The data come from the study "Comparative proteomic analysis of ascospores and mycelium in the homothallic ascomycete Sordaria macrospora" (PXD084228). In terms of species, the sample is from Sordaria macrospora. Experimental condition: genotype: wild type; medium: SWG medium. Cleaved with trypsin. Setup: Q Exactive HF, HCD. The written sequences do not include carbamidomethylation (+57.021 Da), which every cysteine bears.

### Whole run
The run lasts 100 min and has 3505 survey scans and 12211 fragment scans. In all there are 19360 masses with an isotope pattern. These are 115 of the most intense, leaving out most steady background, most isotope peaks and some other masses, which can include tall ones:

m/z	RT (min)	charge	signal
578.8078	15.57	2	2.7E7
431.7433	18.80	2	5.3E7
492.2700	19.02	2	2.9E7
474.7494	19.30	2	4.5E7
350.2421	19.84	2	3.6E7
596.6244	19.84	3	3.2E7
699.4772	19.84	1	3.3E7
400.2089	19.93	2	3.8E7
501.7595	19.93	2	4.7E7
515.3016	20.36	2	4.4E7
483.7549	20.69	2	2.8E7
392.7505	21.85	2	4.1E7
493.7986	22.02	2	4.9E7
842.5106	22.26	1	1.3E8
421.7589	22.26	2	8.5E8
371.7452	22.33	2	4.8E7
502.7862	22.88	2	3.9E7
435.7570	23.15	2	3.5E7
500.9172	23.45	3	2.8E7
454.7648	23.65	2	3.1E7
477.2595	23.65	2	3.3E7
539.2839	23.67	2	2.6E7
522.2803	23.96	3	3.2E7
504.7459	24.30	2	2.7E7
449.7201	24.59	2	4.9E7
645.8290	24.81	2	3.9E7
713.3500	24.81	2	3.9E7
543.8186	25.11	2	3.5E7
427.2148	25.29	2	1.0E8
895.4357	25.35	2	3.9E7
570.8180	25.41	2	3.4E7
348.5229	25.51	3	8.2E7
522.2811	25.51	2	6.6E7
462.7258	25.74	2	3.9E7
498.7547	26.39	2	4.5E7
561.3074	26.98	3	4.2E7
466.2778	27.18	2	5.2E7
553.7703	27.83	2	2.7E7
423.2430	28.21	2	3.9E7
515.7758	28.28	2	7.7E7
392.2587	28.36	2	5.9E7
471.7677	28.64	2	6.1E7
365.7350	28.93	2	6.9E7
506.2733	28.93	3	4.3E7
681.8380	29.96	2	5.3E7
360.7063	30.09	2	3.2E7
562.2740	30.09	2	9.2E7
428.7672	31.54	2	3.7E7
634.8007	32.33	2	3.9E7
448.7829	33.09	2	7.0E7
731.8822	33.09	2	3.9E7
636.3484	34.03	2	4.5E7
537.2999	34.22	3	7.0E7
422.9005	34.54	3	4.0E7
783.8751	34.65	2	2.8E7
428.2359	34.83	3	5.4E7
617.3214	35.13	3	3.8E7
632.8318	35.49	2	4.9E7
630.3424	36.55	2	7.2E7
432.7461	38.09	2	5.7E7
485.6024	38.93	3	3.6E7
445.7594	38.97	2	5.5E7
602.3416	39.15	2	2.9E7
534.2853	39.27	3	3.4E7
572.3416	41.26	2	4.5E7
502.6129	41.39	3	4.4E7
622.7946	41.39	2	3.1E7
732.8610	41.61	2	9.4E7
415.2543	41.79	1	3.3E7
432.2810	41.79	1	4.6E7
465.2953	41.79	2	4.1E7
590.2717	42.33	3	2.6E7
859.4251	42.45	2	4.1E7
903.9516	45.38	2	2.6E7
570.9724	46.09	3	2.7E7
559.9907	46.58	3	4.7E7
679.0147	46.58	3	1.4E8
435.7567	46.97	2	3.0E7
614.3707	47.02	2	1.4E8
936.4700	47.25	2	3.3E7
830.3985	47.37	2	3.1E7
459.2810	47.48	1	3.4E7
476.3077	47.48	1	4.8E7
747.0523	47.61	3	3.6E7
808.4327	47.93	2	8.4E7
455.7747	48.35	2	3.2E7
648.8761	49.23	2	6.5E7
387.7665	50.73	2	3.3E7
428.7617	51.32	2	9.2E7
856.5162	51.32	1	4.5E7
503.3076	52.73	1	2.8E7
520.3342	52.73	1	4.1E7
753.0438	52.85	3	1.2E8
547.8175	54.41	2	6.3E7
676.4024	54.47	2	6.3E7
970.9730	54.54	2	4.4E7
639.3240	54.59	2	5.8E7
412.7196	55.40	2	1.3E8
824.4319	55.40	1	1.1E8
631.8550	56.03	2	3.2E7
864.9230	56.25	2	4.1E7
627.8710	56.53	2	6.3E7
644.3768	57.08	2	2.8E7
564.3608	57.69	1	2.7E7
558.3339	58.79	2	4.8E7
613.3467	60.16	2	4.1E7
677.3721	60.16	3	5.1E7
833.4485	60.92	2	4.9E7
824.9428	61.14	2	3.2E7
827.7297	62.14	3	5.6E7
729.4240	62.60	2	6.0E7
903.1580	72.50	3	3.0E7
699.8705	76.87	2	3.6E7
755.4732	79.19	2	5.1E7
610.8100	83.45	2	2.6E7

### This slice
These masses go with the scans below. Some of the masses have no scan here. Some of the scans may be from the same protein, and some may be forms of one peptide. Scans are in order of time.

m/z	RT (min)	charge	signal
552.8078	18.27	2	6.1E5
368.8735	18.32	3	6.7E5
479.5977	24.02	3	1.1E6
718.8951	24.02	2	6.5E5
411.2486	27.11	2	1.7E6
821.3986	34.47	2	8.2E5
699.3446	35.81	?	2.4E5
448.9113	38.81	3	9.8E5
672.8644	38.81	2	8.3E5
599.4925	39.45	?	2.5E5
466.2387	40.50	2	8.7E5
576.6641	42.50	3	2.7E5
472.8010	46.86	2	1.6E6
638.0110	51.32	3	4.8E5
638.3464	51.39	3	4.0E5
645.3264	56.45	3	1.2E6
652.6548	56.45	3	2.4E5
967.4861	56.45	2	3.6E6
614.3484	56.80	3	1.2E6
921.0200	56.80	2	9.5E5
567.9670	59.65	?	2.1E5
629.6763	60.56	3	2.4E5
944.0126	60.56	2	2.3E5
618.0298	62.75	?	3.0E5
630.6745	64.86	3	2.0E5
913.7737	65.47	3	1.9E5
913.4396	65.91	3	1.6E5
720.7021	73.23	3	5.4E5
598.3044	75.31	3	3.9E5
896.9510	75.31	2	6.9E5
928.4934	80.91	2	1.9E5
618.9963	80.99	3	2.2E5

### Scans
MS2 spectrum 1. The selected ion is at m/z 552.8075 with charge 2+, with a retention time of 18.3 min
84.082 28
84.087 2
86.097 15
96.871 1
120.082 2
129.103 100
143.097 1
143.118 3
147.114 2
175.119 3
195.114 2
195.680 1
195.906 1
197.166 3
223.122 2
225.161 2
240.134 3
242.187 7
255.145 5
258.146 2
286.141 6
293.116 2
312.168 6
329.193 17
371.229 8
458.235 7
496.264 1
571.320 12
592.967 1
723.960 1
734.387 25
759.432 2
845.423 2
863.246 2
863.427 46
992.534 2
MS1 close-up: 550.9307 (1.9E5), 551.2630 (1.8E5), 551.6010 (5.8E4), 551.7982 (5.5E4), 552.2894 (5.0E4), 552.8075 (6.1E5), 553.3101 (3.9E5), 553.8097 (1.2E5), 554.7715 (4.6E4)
Assignment: LKEYLEGPR
Match confidence: very high
Peak labels: 84.082 -> immonium K-NH3 | 86.097 -> immonium L/I | 175.119 -> y1 | 225.161 -> b2-NH3 | 240.134 -> internal KE-H2O | 242.187 -> b2 | 255.145 -> y2-NH3 | 258.146 -> internal KE | 293.116 -> internal EY | 312.168 -> y3-NH3 | 329.193 -> y3 | 371.229 -> b3 | 458.235 -> y4 | 496.264 -> y8^2+ | 571.320 -> y5 | 734.387 -> y6 | 845.423 -> y7-H2O | 863.427 -> y7

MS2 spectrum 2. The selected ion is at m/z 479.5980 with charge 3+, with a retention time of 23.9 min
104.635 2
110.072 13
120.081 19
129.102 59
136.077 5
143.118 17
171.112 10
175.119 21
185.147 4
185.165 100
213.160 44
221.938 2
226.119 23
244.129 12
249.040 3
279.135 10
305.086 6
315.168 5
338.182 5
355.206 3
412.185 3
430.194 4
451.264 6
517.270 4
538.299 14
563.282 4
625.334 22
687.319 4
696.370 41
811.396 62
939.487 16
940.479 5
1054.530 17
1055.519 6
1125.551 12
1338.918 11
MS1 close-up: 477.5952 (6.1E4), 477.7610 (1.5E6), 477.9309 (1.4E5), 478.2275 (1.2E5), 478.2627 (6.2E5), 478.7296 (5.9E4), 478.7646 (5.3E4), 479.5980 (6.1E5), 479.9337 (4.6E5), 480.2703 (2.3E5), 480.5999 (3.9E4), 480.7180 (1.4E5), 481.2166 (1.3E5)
Assignment: VLVADKDASSLYR
Match confidence: very high
Peak labels: 136.077 -> immonium Y | 143.118 -> internal VA-CO | 171.112 -> internal VA | 175.119 -> y1 | 185.165 -> a2 | 213.160 -> b2 | 244.129 -> internal DK | 315.168 -> internal ADK | 338.182 -> y2 | 430.194 -> internal ADKD | 451.264 -> y3 | 538.299 -> y4 | 563.282 -> y10^2+ | 625.334 -> y5 | 696.370 -> y6 | 811.396 -> y7 | 939.487 -> y8 | 1054.530 -> y9 | 1125.551 -> y10

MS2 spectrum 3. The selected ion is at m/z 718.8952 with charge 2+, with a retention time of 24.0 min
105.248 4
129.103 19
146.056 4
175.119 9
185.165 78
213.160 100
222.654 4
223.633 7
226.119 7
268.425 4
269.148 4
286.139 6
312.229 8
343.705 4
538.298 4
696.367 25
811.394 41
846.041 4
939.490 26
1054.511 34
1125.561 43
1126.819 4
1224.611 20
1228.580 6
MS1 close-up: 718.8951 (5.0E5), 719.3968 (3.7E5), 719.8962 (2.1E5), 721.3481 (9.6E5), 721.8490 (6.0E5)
The same neutral mass as scan 2, in a different charge state and at about the same time. Shared peaks include that scan's b2, y1, y4, y6, y7, y8, y9 and y10.
Assignment: VLVADKDASSLYR
Match confidence: very high
Peak labels: 175.119 -> y1 | 185.165 -> a2 | 213.160 -> b2 | 286.139 -> internal VAD | 312.229 -> b3 | 538.298 -> y4 | 696.367 -> y6 | 811.394 -> y7 | 939.490 -> y8 | 1054.511 -> y9 | 1125.561 -> y10 | 1224.611 -> y11

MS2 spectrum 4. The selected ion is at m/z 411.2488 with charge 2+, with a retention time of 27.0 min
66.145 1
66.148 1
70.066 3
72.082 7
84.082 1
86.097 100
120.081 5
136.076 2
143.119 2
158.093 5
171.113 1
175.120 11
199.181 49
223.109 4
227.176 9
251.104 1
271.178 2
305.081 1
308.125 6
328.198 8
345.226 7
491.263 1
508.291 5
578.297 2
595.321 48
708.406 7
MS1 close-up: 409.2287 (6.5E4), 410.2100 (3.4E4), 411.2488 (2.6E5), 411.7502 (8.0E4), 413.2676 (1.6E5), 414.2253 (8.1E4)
Assignment: LLSYGLR
Match confidence: very high
Peak labels: 86.097 -> immonium L/I | 136.076 -> immonium Y | 143.119 -> internal GL-CO | 158.093 -> y1-NH3 | 171.113 -> internal GL | 175.120 -> y1 | 199.181 -> a2 | 223.109 -> internal SY-CO | 227.176 -> b2 | 251.104 -> internal SY | 271.178 -> y2-NH3 | 308.125 -> internal SYG | 328.198 -> y3-NH3 | 345.226 -> y3 | 491.263 -> y4-NH3 | 508.291 -> y4 | 578.297 -> y5-NH3 | 595.321 -> y5 | 708.406 -> y6

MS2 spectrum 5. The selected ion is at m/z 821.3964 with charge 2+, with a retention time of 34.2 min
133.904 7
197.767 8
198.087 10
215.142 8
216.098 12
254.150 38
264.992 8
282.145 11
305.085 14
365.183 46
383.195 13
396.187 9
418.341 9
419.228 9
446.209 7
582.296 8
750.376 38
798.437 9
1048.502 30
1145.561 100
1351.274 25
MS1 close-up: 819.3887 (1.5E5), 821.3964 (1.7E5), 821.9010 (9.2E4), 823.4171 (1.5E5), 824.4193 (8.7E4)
Assignment: [Gln->pyro-Glu]-QGITNPPSNPAYNASK
Match confidence: high
Peak labels: 198.087 -> internal TN-H2O | 215.142 -> internal IT | 216.098 -> internal TN | 254.150 -> a3 | 282.145 -> b3 | 365.183 -> b4-H2O | 383.195 -> b4 | 396.187 -> internal NPPS | 419.228 -> y4 | 582.296 -> y5 | 750.376 -> y7 | 1048.502 -> y10 | 1145.561 -> y11

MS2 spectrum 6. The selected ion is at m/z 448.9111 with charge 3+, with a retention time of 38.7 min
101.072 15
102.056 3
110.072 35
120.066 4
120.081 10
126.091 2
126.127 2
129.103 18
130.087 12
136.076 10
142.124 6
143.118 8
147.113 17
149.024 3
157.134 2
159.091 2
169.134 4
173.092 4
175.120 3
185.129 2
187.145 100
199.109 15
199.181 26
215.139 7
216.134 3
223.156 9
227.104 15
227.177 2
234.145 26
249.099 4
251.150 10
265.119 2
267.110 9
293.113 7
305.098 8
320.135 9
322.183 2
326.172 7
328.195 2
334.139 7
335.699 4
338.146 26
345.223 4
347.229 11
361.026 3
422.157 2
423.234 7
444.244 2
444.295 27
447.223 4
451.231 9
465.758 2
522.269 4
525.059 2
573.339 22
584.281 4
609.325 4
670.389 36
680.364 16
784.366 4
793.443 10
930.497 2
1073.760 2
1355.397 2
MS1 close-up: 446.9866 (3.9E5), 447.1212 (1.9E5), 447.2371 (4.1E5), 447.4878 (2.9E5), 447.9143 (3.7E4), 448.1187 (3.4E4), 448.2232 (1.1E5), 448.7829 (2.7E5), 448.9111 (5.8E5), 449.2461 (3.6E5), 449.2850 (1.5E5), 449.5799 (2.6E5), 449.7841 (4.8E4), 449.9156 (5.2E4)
Assignment: TLAEHLAFDLSK
Match confidence: very high
Peak labels: 102.056 -> immonium E | 110.072 -> immonium H | 120.081 -> immonium F | 129.103 -> y1-H2O | 130.087 -> y1-NH3 | 147.113 -> y1 | 157.134 -> internal LA-CO | 185.129 -> internal LA | 187.145 -> a2 | 215.139 -> b2 | 216.134 -> y2-H2O | 223.156 -> internal HL-CO | 234.145 -> y2 | 249.099 -> internal EH-H2O | 251.150 -> internal HL | 267.110 -> internal EH | 320.135 -> internal AEH-H2O | 334.139 -> internal AFD | 338.146 -> internal AEH | 347.229 -> y3 | 444.244 -> y4-H2O | 447.223 -> internal LAFD | 451.231 -> internal LAEH | 465.758 -> y8^2+ | 609.325 -> y5 | 680.364 -> y6 | 793.443 -> y7 | 930.497 -> y8

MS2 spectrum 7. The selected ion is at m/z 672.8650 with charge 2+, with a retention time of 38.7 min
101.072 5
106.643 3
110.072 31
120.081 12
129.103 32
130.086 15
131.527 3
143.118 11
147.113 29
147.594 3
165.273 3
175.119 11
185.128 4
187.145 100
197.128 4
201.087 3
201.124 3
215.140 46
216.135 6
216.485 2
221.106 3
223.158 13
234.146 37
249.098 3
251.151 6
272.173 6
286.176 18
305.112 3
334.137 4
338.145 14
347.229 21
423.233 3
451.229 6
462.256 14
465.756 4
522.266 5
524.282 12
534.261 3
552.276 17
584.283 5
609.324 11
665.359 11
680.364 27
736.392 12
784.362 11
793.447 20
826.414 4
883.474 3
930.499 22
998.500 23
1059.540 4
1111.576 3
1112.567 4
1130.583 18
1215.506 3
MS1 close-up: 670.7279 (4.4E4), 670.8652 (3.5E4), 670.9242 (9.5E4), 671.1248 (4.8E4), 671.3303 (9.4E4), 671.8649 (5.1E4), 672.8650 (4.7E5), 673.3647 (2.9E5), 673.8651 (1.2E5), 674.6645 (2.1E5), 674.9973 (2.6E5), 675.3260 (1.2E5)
Same neutral mass as scan 6, in a different charge state and at about the same time. Shared peaks include scan 6's y1, y2, y3, y5, y6, y7, y8 and y8^2+.
Assignment: TLAEHLAFDLSK
Match confidence: very high
Peak labels: 110.072 -> immonium H | 120.081 -> immonium F | 129.103 -> y1-H2O | 130.086 -> y1-NH3 | 147.113 -> y1 | 185.128 -> internal LA | 187.145 -> a2 | 197.128 -> b2-H2O | 201.087 -> internal AE | 201.124 -> internal LS | 215.140 -> b2 | 216.135 -> y2-H2O | 234.146 -> y2 | 251.151 -> internal HL | 286.176 -> b3 | 334.137 -> internal AFD | 338.145 -> internal AEH | 347.229 -> y3 | 451.229 -> internal LAEH | 462.256 -> y4 | 465.756 -> y8^2+ | 524.282 -> a5 | 534.261 -> b5-H2O | 552.276 -> b5 | 609.324 -> y5 | 665.359 -> b6 | 680.364 -> y6 | 736.392 -> b7 | 793.447 -> y7 | 883.474 -> b8 | 930.499 -> y8 | 998.500 -> b9 | 1059.540 -> y9 | 1111.576 -> b10 | 1112.567 -> y10-H2O | 1130.583 -> y10

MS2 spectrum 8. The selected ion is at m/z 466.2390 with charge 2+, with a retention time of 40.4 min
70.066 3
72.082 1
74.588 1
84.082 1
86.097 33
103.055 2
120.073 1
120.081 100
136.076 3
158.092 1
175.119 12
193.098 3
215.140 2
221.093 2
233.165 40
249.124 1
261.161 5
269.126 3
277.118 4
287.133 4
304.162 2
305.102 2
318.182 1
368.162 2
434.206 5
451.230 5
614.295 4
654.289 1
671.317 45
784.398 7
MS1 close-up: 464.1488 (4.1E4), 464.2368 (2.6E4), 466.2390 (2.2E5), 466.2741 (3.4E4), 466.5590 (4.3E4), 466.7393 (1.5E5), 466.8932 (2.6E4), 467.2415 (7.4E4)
Assignment: FLGYFER
Match confidence: very high
Peak labels: 86.097 -> immonium L/I | 120.081 -> immonium F | 136.076 -> immonium Y | 158.092 -> y1-NH3 | 175.119 -> y1 | 193.098 -> internal GY-CO | 221.093 -> internal GY | 233.165 -> a2 | 249.124 -> internal FE-CO | 261.161 -> b2 | 277.118 -> internal FE | 287.133 -> y2-NH3 | 304.162 -> y2 | 318.182 -> b3 | 368.162 -> internal GYF | 434.206 -> y3-NH3 | 451.230 -> y3 | 614.295 -> y4 | 654.289 -> y5-NH3 | 671.317 -> y5 | 784.398 -> y6

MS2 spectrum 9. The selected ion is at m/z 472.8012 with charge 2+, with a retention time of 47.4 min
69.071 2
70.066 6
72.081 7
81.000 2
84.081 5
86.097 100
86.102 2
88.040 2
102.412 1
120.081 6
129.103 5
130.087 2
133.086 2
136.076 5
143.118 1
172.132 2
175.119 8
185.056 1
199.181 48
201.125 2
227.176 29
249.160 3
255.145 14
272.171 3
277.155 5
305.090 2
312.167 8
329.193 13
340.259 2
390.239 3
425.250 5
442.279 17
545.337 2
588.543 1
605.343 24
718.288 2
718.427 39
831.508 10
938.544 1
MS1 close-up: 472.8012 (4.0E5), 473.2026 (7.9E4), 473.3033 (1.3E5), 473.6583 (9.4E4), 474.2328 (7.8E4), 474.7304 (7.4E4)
Assignment: ILLYLGPR
Match confidence: very high
Peak labels: 70.066 -> immonium P | 86.097 -> immonium L/I | 136.076 -> immonium Y | 175.119 -> y1 | 199.181 -> a2 | 227.176 -> b2 | 249.160 -> internal LY-CO | 255.145 -> y2-NH3 | 272.171 -> y2 | 277.155 -> internal LY | 312.167 -> y3-NH3 | 329.193 -> y3 | 340.259 -> b3 | 390.239 -> internal LLY | 425.250 -> y4-NH3 | 442.279 -> y4 | 605.343 -> y5 | 718.427 -> y6 | 831.508 -> y7

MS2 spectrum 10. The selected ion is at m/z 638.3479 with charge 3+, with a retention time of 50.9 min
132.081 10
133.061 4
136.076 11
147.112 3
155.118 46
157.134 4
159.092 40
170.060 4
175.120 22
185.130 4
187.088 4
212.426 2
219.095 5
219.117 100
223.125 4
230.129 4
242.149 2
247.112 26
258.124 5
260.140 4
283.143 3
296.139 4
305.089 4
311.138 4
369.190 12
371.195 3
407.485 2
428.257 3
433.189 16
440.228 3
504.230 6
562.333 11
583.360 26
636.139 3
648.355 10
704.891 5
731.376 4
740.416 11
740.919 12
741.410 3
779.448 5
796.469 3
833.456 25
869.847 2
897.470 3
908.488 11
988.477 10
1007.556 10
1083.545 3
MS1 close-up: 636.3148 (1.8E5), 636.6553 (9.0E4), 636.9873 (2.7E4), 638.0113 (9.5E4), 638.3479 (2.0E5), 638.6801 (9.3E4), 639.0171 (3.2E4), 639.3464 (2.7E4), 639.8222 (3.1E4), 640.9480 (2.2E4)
Assignment: M[Oxidation]VWAIGDVVEGRPPLTR at M+1
Match confidence: very high
Peak labels: 159.092 -> immonium W | 175.120 -> y1 | 219.117 -> a2 | 230.129 -> internal WA-CO | 242.149 -> internal AIG | 247.112 -> b2 | 258.124 -> internal WA | 369.190 -> b3-CH4SO | 433.189 -> b3 | 440.228 -> b4-CH4SO | 504.230 -> b4 | 562.333 -> y10^2+ | 583.360 -> y5 | 648.355 -> y12^2+ | 704.891 -> y13^2+ | 740.416 -> y14^2+ | 740.919 -> y14^2+ isotope | 779.448 -> y7-NH3 | 796.469 -> y7 | 833.456 -> y15^2+ | 908.488 -> y8-NH3 | 1007.556 -> y9-NH3

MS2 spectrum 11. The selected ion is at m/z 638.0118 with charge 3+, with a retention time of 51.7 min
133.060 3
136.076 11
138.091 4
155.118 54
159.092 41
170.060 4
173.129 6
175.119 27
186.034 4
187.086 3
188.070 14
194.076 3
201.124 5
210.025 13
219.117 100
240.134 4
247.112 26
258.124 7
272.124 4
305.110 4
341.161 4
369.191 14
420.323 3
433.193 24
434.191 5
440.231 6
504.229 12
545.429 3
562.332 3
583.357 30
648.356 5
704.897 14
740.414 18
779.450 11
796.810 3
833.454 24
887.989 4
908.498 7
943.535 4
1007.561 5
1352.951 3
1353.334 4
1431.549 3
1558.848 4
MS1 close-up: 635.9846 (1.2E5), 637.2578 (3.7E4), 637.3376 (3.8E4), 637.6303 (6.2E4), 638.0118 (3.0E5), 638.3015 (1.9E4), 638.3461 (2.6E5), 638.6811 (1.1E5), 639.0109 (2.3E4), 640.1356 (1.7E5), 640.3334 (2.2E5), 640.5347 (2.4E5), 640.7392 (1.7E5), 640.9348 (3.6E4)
Assignment: M[Oxidation]VWAIGDVVEGRPPLTR
Match confidence: high
Peak labels: 159.092 -> immonium W | 175.119 -> y1 | 219.117 -> a2 | 247.112 -> b2 | 258.124 -> internal WA | 272.124 -> internal GDV | 369.191 -> b3-CH4SO | 433.193 -> b3 | 440.231 -> b4-CH4SO | 504.229 -> b4 | 562.332 -> y10^2+ | 583.357 -> y5 | 648.356 -> y12^2+ | 704.897 -> y13^2+ | 740.414 -> y14^2+ | 779.450 -> y7-NH3 | 833.454 -> y15^2+ | 908.498 -> y8-NH3 | 1007.561 -> y9-NH3

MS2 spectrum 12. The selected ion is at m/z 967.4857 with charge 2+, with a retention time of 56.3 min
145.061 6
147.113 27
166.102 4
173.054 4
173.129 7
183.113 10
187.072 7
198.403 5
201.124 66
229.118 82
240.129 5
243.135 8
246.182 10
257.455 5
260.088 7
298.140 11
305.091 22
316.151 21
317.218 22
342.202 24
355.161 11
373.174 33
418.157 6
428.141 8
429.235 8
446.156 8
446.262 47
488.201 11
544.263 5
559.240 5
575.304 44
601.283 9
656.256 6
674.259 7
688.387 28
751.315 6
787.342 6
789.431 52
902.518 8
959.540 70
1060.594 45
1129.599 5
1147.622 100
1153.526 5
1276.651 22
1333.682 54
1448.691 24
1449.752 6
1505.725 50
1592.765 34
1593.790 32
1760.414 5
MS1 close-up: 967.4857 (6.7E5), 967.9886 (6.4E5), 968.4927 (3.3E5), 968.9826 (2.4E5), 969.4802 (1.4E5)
Assignment: LDLSGDGESTGLTLEEAVK
Match confidence: very high
Peak labels: 145.061 -> internal SG | 147.113 -> y1 | 173.054 -> internal GD | 187.072 -> internal GE | 201.124 -> a2 | 229.118 -> b2 | 243.135 -> internal LE | 246.182 -> y2 | 260.088 -> internal SGD | 298.140 -> internal DLS-H2O | 316.151 -> internal DLS | 317.218 -> y3 | 342.202 -> b3 | 373.174 -> internal DLSG | 429.235 -> b4 | 446.262 -> y4 | 575.304 -> y5 | 601.283 -> b6 | 688.387 -> y6 | 787.342 -> b8 | 789.431 -> y7 | 902.518 -> y8 | 959.540 -> y9 | 1060.594 -> y10 | 1129.599 -> y11-H2O | 1147.622 -> y11 | 1276.651 -> y12 | 1333.682 -> y13 | 1505.725 -> y15 | 1592.765 -> y16

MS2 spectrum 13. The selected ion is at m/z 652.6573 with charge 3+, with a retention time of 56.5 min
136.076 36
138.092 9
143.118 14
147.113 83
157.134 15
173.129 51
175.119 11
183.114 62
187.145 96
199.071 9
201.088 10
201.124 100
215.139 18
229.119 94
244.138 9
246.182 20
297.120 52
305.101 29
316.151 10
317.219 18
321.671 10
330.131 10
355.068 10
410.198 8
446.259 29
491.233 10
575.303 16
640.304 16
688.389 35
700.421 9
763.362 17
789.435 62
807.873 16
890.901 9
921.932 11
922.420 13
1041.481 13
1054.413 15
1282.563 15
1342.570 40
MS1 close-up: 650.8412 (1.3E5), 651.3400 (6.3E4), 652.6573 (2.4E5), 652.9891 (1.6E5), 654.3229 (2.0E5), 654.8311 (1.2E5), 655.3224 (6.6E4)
Compared with scan 12, this peptide measures about 21.99 Da heavier. The peaks in common include scan 12's b2, y1, y2, y3, y4, y5, y6 and y7.
Assignment: LDLSGDGESTGLTLEEAVK, carrying a sodium ion in place of a proton (+21.982 Da) at an undetermined site
Match confidence: high
Peak labels: 147.113 -> y1 | 187.145 -> internal LT-CO | 201.088 -> internal EA | 201.124 -> a2 | 215.139 -> internal LT | 229.119 -> b2 | 246.182 -> y2 | 316.151 -> internal DLS | 317.219 -> y3 | 330.131 -> internal EEA | 446.259 -> y4 | 575.303 -> y5 | 688.389 -> y6 | 789.435 -> y7 | 807.873 -> y16^2+ | 921.932 -> y18^2+

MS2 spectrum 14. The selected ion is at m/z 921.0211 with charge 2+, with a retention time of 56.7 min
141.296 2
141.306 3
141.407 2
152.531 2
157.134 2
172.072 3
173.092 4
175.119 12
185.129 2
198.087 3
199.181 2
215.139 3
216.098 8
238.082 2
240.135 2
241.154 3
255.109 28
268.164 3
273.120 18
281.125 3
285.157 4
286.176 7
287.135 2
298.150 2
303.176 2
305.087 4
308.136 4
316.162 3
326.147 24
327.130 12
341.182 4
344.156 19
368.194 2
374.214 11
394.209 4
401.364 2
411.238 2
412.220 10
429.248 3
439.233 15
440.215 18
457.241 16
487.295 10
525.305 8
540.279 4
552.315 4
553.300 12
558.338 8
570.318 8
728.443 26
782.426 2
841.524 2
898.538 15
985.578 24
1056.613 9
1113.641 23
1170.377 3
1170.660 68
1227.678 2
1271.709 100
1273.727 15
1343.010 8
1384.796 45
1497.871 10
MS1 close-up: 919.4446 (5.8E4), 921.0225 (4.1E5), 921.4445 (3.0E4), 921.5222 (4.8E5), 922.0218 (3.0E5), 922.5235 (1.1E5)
Assignment: GNTALITGGASGIGLALAQR
Match confidence: very high
Peak labels: 157.134 -> internal AL-CO | 172.072 -> b2 | 173.092 -> internal TA | 175.119 -> y1 | 185.129 -> internal AL | 198.087 -> internal NT-H2O | 215.139 -> internal IT | 216.098 -> internal NT | 255.109 -> b3-H2O | 268.164 -> internal TAL-H2O | 273.120 -> b3 | 286.176 -> internal TAL | 287.135 -> internal NTA | 303.176 -> y2 | 316.162 -> a4 | 326.147 -> b4-H2O | 327.130 -> b4-NH3 | 344.156 -> b4 | 374.214 -> y3 | 429.248 -> a5 | 439.233 -> b5-H2O | 440.215 -> b5-NH3 | 457.241 -> b5 | 487.295 -> y4 | 552.315 -> b6-H2O | 553.300 -> b6-NH3 | 558.338 -> y5 | 570.318 -> b6 | 728.443 -> y7 | 841.524 -> y8 | 898.538 -> y9 | 985.578 -> y10 | 1056.613 -> y11 | 1113.641 -> y12 | 1170.660 -> y13 | 1271.709 -> y14 | 1384.796 -> y15 | 1497.871 -> y16

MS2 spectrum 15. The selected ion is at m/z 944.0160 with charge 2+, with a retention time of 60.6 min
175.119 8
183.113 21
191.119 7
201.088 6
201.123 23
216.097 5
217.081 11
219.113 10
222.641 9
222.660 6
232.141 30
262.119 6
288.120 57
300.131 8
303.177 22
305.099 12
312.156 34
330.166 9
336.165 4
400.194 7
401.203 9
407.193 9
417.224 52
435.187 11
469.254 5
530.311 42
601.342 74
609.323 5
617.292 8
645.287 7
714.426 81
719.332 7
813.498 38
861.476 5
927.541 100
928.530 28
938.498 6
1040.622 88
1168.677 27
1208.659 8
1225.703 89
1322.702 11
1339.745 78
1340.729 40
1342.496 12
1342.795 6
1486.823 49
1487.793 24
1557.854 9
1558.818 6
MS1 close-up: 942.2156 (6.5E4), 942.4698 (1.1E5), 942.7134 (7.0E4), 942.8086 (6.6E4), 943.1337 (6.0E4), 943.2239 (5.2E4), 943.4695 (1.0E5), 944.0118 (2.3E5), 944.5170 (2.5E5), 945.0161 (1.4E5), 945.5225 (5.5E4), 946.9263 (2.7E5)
Assignment: ISEAFNGQLNVLALNAGR
Match confidence: high
Peak labels: 175.119 -> y1 | 183.113 -> b2-H2O | 191.119 -> internal AF-CO | 201.088 -> internal EA | 201.123 -> b2 | 217.081 -> internal SE | 219.113 -> internal AF | 232.141 -> y2 | 262.119 -> internal FN | 288.120 -> internal SEA | 300.131 -> internal NGQ | 303.177 -> y3 | 312.156 -> b3-H2O | 330.166 -> b3 | 400.194 -> y4-NH3 | 401.203 -> b4 | 417.224 -> y4 | 435.187 -> internal SEAF | 530.311 -> y5 | 601.342 -> y6 | 645.287 -> b6-NH3 | 714.426 -> y7 | 719.332 -> b7 | 813.498 -> y8 | 927.541 -> y9 | 1040.622 -> y10 | 1168.677 -> y11 | 1225.703 -> y12 | 1339.745 -> y13 | 1486.823 -> y14 | 1557.854 -> y15

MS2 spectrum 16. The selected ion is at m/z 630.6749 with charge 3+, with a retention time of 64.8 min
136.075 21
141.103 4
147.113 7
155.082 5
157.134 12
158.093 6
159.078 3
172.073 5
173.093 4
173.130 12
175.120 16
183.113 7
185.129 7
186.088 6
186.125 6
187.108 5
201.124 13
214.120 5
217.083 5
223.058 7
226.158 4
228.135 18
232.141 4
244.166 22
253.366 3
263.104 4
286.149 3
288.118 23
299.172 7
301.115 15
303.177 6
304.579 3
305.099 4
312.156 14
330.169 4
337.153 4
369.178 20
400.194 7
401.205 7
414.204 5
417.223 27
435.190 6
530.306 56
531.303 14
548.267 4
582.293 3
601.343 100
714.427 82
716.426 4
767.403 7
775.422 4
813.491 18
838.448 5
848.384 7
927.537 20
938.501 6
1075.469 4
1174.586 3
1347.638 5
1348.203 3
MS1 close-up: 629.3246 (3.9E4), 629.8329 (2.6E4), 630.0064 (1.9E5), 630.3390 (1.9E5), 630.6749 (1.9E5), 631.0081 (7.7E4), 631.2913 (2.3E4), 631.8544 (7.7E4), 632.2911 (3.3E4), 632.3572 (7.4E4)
Assignment: ISEAFN[Deamidated]GQLNVLALNAGR at M+2
Match confidence: high
Lower-ranked matches: ISEAFNGQ[Deamidated]LNVLALNAGR at M+2 (very low)
Peak labels for the first candidate: 157.134 -> internal LA-CO | 158.093 -> y1-NH3 | 173.130 -> a2 | 175.120 -> y1 | 183.113 -> b2-H2O | 185.129 -> internal LA | 186.088 -> internal GQ | 186.125 -> internal NV-CO | 201.124 -> b2 | 214.120 -> internal NV | 217.083 -> internal SE | 228.135 -> internal LN | 232.141 -> y2 | 263.104 -> internal FN[Deamidated] | 286.149 -> y3-NH3 | 288.118 -> internal SEA | 299.172 -> internal GQL | 301.115 -> internal N[Deamidated]GQ | 303.177 -> y3 | 312.156 -> b3-H2O | 330.169 -> b3 | 400.194 -> y4-NH3 | 401.205 -> b4 | 417.223 -> y4 | 435.190 -> internal SEAF | 530.306 -> y5 | 548.267 -> b5 | 601.343 -> y6 | 714.427 -> y7 | 813.491 -> y8 | 848.384 -> b8 | 927.537 -> y9 | 1174.586 -> b11

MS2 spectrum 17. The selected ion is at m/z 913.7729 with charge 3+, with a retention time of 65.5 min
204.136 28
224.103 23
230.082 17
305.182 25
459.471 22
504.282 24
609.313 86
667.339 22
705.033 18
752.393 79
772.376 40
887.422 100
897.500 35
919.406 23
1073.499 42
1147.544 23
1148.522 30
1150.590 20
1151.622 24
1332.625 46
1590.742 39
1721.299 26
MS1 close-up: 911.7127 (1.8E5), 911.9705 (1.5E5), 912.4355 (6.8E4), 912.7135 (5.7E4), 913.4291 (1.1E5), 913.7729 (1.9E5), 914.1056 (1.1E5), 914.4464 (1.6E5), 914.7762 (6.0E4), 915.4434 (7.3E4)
Assignment: HGGPFLYM[Oxidation]VEPSGLYWGYYGAATGK at M+2
Match confidence: high
Peak labels: 204.136 -> y2 | 305.182 -> y3 | 504.282 -> y6 | 609.313 -> b6 | 667.339 -> y7 | 772.376 -> b7 | 887.422 -> y9 | 919.406 -> b8 | 1073.499 -> y10 | 1147.544 -> b10 | 1332.625 -> y12-NH3 | 1590.742 -> y15

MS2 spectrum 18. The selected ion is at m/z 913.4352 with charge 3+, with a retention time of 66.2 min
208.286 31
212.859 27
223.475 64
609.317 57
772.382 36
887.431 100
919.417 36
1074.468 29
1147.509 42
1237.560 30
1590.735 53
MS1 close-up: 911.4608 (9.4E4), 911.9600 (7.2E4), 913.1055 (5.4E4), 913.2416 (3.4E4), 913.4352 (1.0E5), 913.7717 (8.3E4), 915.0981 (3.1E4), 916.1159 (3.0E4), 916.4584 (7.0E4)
Assignment: HGGPFLYM[Oxidation]VEPSGLYWGYYGAATGK at M+1
Match confidence: low
Peak labels: 609.317 -> b6 | 772.382 -> b7 | 887.431 -> y9 | 919.417 -> b8

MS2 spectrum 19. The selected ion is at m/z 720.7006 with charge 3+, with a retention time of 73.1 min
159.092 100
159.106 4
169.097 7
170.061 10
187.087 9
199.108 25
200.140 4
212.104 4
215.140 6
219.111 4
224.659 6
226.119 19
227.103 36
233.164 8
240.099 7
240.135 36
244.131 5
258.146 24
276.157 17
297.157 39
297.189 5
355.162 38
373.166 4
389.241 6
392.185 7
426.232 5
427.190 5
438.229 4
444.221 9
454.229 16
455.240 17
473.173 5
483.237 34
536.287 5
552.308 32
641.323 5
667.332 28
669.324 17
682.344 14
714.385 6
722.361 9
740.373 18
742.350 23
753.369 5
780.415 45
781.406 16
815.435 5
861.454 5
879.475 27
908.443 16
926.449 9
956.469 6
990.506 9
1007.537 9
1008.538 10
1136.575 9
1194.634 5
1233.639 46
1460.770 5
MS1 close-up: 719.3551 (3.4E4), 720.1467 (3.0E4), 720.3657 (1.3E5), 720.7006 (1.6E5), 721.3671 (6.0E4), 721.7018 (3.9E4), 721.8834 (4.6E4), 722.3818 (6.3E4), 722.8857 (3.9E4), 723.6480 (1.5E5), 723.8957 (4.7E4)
Assignment: EKPAGAWWPEQVIDYLEK at M+1
Match confidence: very high
Peak labels: 159.092 -> immonium W | 169.097 -> b3-H2O^2+ | 199.108 -> internal PE-CO | 226.119 -> internal PAG | 227.103 -> internal PE | 240.135 -> b2-H2O | 258.146 -> b2 | 276.157 -> y2 | 297.157 -> internal PAGA | 355.162 -> internal PEQ | 373.166 -> internal WW | 389.241 -> y3 | 392.185 -> internal IDY | 426.232 -> b4 | 454.229 -> internal PEQV | 483.237 -> internal PAGAW | 536.287 -> b6-H2O | 552.308 -> y4 | 667.332 -> y5 | 682.344 -> internal PEQVID | 722.361 -> b7-H2O | 740.373 -> b7 | 780.415 -> y6 | 879.475 -> y7 | 908.443 -> b8-H2O | 926.449 -> b8 | 990.506 -> y8-NH3 | 1007.537 -> y8 | 1008.538 -> y8 isotope | 1136.575 -> y9 | 1233.639 -> y10

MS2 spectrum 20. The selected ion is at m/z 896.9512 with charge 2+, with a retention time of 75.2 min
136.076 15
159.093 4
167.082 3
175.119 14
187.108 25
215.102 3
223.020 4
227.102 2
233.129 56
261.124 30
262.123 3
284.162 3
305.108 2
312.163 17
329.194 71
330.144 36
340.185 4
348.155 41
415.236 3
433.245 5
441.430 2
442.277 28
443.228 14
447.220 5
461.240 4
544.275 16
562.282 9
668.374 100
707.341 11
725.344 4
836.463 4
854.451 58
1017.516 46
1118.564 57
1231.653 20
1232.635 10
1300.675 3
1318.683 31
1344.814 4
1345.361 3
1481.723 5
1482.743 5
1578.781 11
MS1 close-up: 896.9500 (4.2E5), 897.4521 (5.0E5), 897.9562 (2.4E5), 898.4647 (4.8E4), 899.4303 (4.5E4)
Assignment: DVPYSLTYWPEIPGR
Match confidence: very high
Peak labels: 136.076 -> immonium Y | 159.093 -> immonium W | 175.119 -> y1 | 187.108 -> a2 | 215.102 -> b2 | 227.102 -> internal PE | 233.129 -> internal PY-CO | 261.124 -> internal PY | 284.162 -> a3 | 312.163 -> y3-NH3 | 329.194 -> y3 | 330.144 -> internal PYS-H2O | 340.185 -> internal PEI | 348.155 -> internal PYS | 442.277 -> y4 | 461.240 -> internal PYSL | 668.374 -> y6 | 854.451 -> y7 | 1017.516 -> y8 | 1118.564 -> y9 | 1231.653 -> y10 | 1300.675 -> y11-H2O | 1318.683 -> y11

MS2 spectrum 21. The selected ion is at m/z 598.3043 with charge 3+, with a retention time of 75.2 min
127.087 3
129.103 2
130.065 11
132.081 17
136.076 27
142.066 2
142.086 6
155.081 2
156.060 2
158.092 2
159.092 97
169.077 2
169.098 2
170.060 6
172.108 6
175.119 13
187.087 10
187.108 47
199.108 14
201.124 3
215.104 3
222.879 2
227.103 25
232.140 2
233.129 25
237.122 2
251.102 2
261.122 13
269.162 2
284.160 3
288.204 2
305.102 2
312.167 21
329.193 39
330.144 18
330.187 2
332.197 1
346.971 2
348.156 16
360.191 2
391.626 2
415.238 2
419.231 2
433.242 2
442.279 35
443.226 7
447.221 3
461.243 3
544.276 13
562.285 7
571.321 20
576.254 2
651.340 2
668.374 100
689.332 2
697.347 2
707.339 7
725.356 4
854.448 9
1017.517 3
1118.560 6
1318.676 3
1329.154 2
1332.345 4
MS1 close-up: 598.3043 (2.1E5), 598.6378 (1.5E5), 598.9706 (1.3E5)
Same neutral mass as scan 20, in a different charge state and at about the same time. Shared peaks include that scan's y1, y3, y4, y6, y7, y8, y9 and y11.
Assignment: DVPYSLTYWPEIPGR
Match confidence: very high
Peak labels: 127.087 -> internal PG-CO | 136.076 -> immonium Y | 155.081 -> internal PG | 158.092 -> y1-NH3 | 159.092 -> immonium W | 175.119 -> y1 | 187.108 -> a2 | 199.108 -> internal PE-CO | 201.124 -> internal SL | 215.104 -> b2 | 227.103 -> internal PE | 232.140 -> y2 | 233.129 -> internal PY-CO | 251.102 -> internal YS | 261.122 -> internal PY | 284.160 -> a3 | 312.167 -> y3-NH3 | 329.193 -> y3 | 330.144 -> internal PYS-H2O | 348.156 -> internal PYS | 360.191 -> internal VPY | 442.279 -> y4 | 447.221 -> internal VPYS | 461.243 -> internal PYSL | 562.285 -> internal PYSLT | 571.321 -> y5 | 651.340 -> y6-NH3 | 668.374 -> y6 | 725.356 -> internal PYSLTY | 854.448 -> y7 | 1017.517 -> y8 | 1118.560 -> y9 | 1318.676 -> y11

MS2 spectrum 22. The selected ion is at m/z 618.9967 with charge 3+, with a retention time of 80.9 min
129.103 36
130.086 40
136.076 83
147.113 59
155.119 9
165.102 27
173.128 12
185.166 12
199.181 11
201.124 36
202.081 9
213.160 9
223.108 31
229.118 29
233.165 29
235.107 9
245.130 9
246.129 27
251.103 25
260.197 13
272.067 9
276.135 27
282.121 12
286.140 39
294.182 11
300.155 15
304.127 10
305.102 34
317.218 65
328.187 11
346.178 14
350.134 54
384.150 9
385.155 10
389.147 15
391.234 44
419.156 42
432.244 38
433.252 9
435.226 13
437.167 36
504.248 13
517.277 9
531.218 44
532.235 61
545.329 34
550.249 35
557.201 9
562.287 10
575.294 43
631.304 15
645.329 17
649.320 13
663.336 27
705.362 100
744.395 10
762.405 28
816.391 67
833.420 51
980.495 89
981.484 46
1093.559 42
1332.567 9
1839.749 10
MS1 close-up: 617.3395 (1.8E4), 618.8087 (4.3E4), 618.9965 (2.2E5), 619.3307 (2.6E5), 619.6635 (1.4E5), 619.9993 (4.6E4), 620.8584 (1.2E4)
Assignment: LSYADLVLFQCLDGLK
Match confidence: very high
Peak labels: 129.103 -> y1-H2O | 130.086 -> y1-NH3 | 136.076 -> immonium Y | 147.113 -> y1 | 173.128 -> a2 | 185.166 -> internal LV-CO | 201.124 -> b2 | 213.160 -> internal LV | 223.108 -> internal SY-CO | 229.118 -> internal DL | 235.107 -> internal YA | 251.103 -> internal SY | 260.197 -> y2 | 276.135 -> internal FQ | 286.140 -> internal LDG | 300.155 -> internal ADL | 317.218 -> y3 | 328.187 -> internal DLV | 346.178 -> b3-H2O | 350.134 -> internal YAD | 389.147 -> internal CLD | 432.244 -> y4 | 435.226 -> b4 | 437.167 -> internal SYAD | 532.235 -> b5-H2O | 545.329 -> y5 | 550.249 -> b5 | 645.329 -> b6-H2O | 663.336 -> b6 | 705.362 -> y6 | 744.395 -> b7-H2O | 762.405 -> b7 | 816.391 -> y7-NH3 | 833.420 -> y7 | 980.495 -> y8

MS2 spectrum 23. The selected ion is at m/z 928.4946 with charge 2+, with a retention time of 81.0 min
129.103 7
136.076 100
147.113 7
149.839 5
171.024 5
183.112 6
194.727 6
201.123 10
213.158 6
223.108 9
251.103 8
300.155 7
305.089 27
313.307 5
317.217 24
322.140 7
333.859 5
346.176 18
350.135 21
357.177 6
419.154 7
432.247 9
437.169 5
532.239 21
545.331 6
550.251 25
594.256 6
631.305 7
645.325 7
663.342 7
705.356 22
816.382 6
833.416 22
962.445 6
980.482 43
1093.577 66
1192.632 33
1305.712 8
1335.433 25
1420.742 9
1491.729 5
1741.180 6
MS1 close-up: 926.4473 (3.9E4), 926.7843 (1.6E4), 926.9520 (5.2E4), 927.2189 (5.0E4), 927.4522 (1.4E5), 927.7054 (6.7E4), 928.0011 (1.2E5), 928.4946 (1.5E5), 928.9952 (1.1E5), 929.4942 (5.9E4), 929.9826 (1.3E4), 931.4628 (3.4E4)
Assignment: LSYADLVLFQCLDGLK at M+1
Match confidence: very high
Peak labels: 129.103 -> y1-H2O | 136.076 -> immonium Y | 147.113 -> y1 | 183.112 -> b2-H2O | 201.123 -> b2 | 213.158 -> internal LV | 223.108 -> internal SY-CO | 251.103 -> internal SY | 300.155 -> internal ADL | 317.217 -> y3 | 322.140 -> internal SYA | 346.176 -> b3-H2O | 350.135 -> internal YAD | 432.247 -> y4 | 437.169 -> internal SYAD | 532.239 -> b5-H2O | 545.331 -> y5 | 550.251 -> b5 | 645.325 -> b6-H2O | 663.342 -> b6 | 705.356 -> y6 | 816.382 -> y7-NH3 | 833.416 -> y7 | 980.482 -> y8 | 1093.577 -> y9 | 1192.632 -> y10 | 1305.712 -> y11 | 1420.742 -> y12

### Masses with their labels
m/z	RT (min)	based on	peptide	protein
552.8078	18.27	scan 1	LKEYLEGPR	Glutathione S-transferase (A0A8S8ZIX0)
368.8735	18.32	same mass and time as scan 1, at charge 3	LKEYLEGPR	Glutathione S-transferase (A0A8S8ZIX0)
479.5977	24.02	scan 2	VLVADKDASSLYR	20beta-hydroxysteroid dehydrogenase (A0A8S8ZKZ8)
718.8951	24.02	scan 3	VLVADKDASSLYR	20beta-hydroxysteroid dehydrogenase (A0A8S8ZKZ8)
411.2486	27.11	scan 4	LLSYGLR	20beta-hydroxysteroid dehydrogenase (A0A8S8ZKZ8)
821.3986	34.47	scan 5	[Gln->pyro-Glu]-QGITNPPSNPAYNASK	20beta-hydroxysteroid dehydrogenase (A0A8S8ZKZ8)
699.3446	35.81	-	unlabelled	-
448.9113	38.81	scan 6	TLAEHLAFDLSK	20beta-hydroxysteroid dehydrogenase (A0A8S8ZKZ8)
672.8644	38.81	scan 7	TLAEHLAFDLSK	20beta-hydroxysteroid dehydrogenase (A0A8S8ZKZ8)
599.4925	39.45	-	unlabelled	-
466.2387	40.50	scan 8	FLGYFER	Glutathione S-transferase (A0A8S8ZIX0)
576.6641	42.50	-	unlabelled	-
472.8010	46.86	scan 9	ILLYLGPR	Glutathione S-transferase (A0A8S8ZIX0)
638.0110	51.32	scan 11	M[Oxidation]VWAIGDVVEGRPPLTR	20beta-hydroxysteroid dehydrogenase (A0A8S8ZKZ8)
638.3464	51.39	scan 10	M[Oxidation]VWAIGDVVEGRPPLTR at M+1	20beta-hydroxysteroid dehydrogenase (A0A8S8ZKZ8)
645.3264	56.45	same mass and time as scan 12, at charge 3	LDLSGDGESTGLTLEEAVK	Uncharacterized protein (A0A8S8ZUR8)
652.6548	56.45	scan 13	LDLSGDGESTGLTLEEAVK, carrying a sodium ion in place of a proton (+21.982 Da) at an undetermined site	Uncharacterized protein (A0A8S8ZUR8)
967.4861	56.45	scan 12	LDLSGDGESTGLTLEEAVK	Uncharacterized protein (A0A8S8ZUR8)
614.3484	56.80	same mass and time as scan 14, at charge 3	GNTALITGGASGIGLALAQR	20beta-hydroxysteroid dehydrogenase (A0A8S8ZKZ8)
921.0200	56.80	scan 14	GNTALITGGASGIGLALAQR	20beta-hydroxysteroid dehydrogenase (A0A8S8ZKZ8)
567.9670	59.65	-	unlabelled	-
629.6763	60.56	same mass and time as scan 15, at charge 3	ISEAFNGQLNVLALNAGR	20beta-hydroxysteroid dehydrogenase (A0A8S8ZKZ8)
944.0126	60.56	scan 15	ISEAFNGQLNVLALNAGR	20beta-hydroxysteroid dehydrogenase (A0A8S8ZKZ8)
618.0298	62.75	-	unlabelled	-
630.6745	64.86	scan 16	ISEAFN[Deamidated]GQLNVLALNAGR at M+2	20beta-hydroxysteroid dehydrogenase (A0A8S8ZKZ8)
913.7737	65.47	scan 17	HGGPFLYM[Oxidation]VEPSGLYWGYYGAATGK at M+2	Uncharacterized protein (A0A8S8ZUR8)
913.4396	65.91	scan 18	HGGPFLYM[Oxidation]VEPSGLYWGYYGAATGK at M+1 (uncertain)	Uncharacterized protein (A0A8S8ZUR8), if the peptide is right
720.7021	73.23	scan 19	EKPAGAWWPEQVIDYLEK at M+1	20beta-hydroxysteroid dehydrogenase (A0A8S8ZKZ8)
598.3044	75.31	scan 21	DVPYSLTYWPEIPGR	Glutathione S-transferase (A0A8S8ZIX0)
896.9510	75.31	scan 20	DVPYSLTYWPEIPGR	Glutathione S-transferase (A0A8S8ZIX0)
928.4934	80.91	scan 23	LSYADLVLFQCLDGLK at M+1	Glutathione S-transferase (A0A8S8ZIX0)
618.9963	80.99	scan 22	LSYADLVLFQCLDGLK	Glutathione S-transferase (A0A8S8ZIX0)

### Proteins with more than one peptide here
- Scans 1, 8, 9, 20, 21, 22 and 23: 5 peptides of Glutathione S-transferase (SMACR_12864, A0A8S8ZIX0). These scans cover residues 84-98, 162-169, 236-242, 260-275 and 307-315 of its 334 residues.
- Scans 2, 3, 4, 5, 6, 7, 10, 11, 14, 15, 16 and 19: 8 peptides of 20beta-hydroxysteroid dehydrogenase (SMACR_07804, A0A8S8ZKZ8). These scans cover residues 11-50, 80-97, 152-167, 172-183, 216-233 and 258-274 of its 294 residues.
- Scans 12, 13 and 17: 2 peptides of Uncharacterized protein (SMACR_05977, A0A8S8ZUR8). These scans cover residues 90-114 and 126-144 of its 218 residues. Scan 18 may belong here too.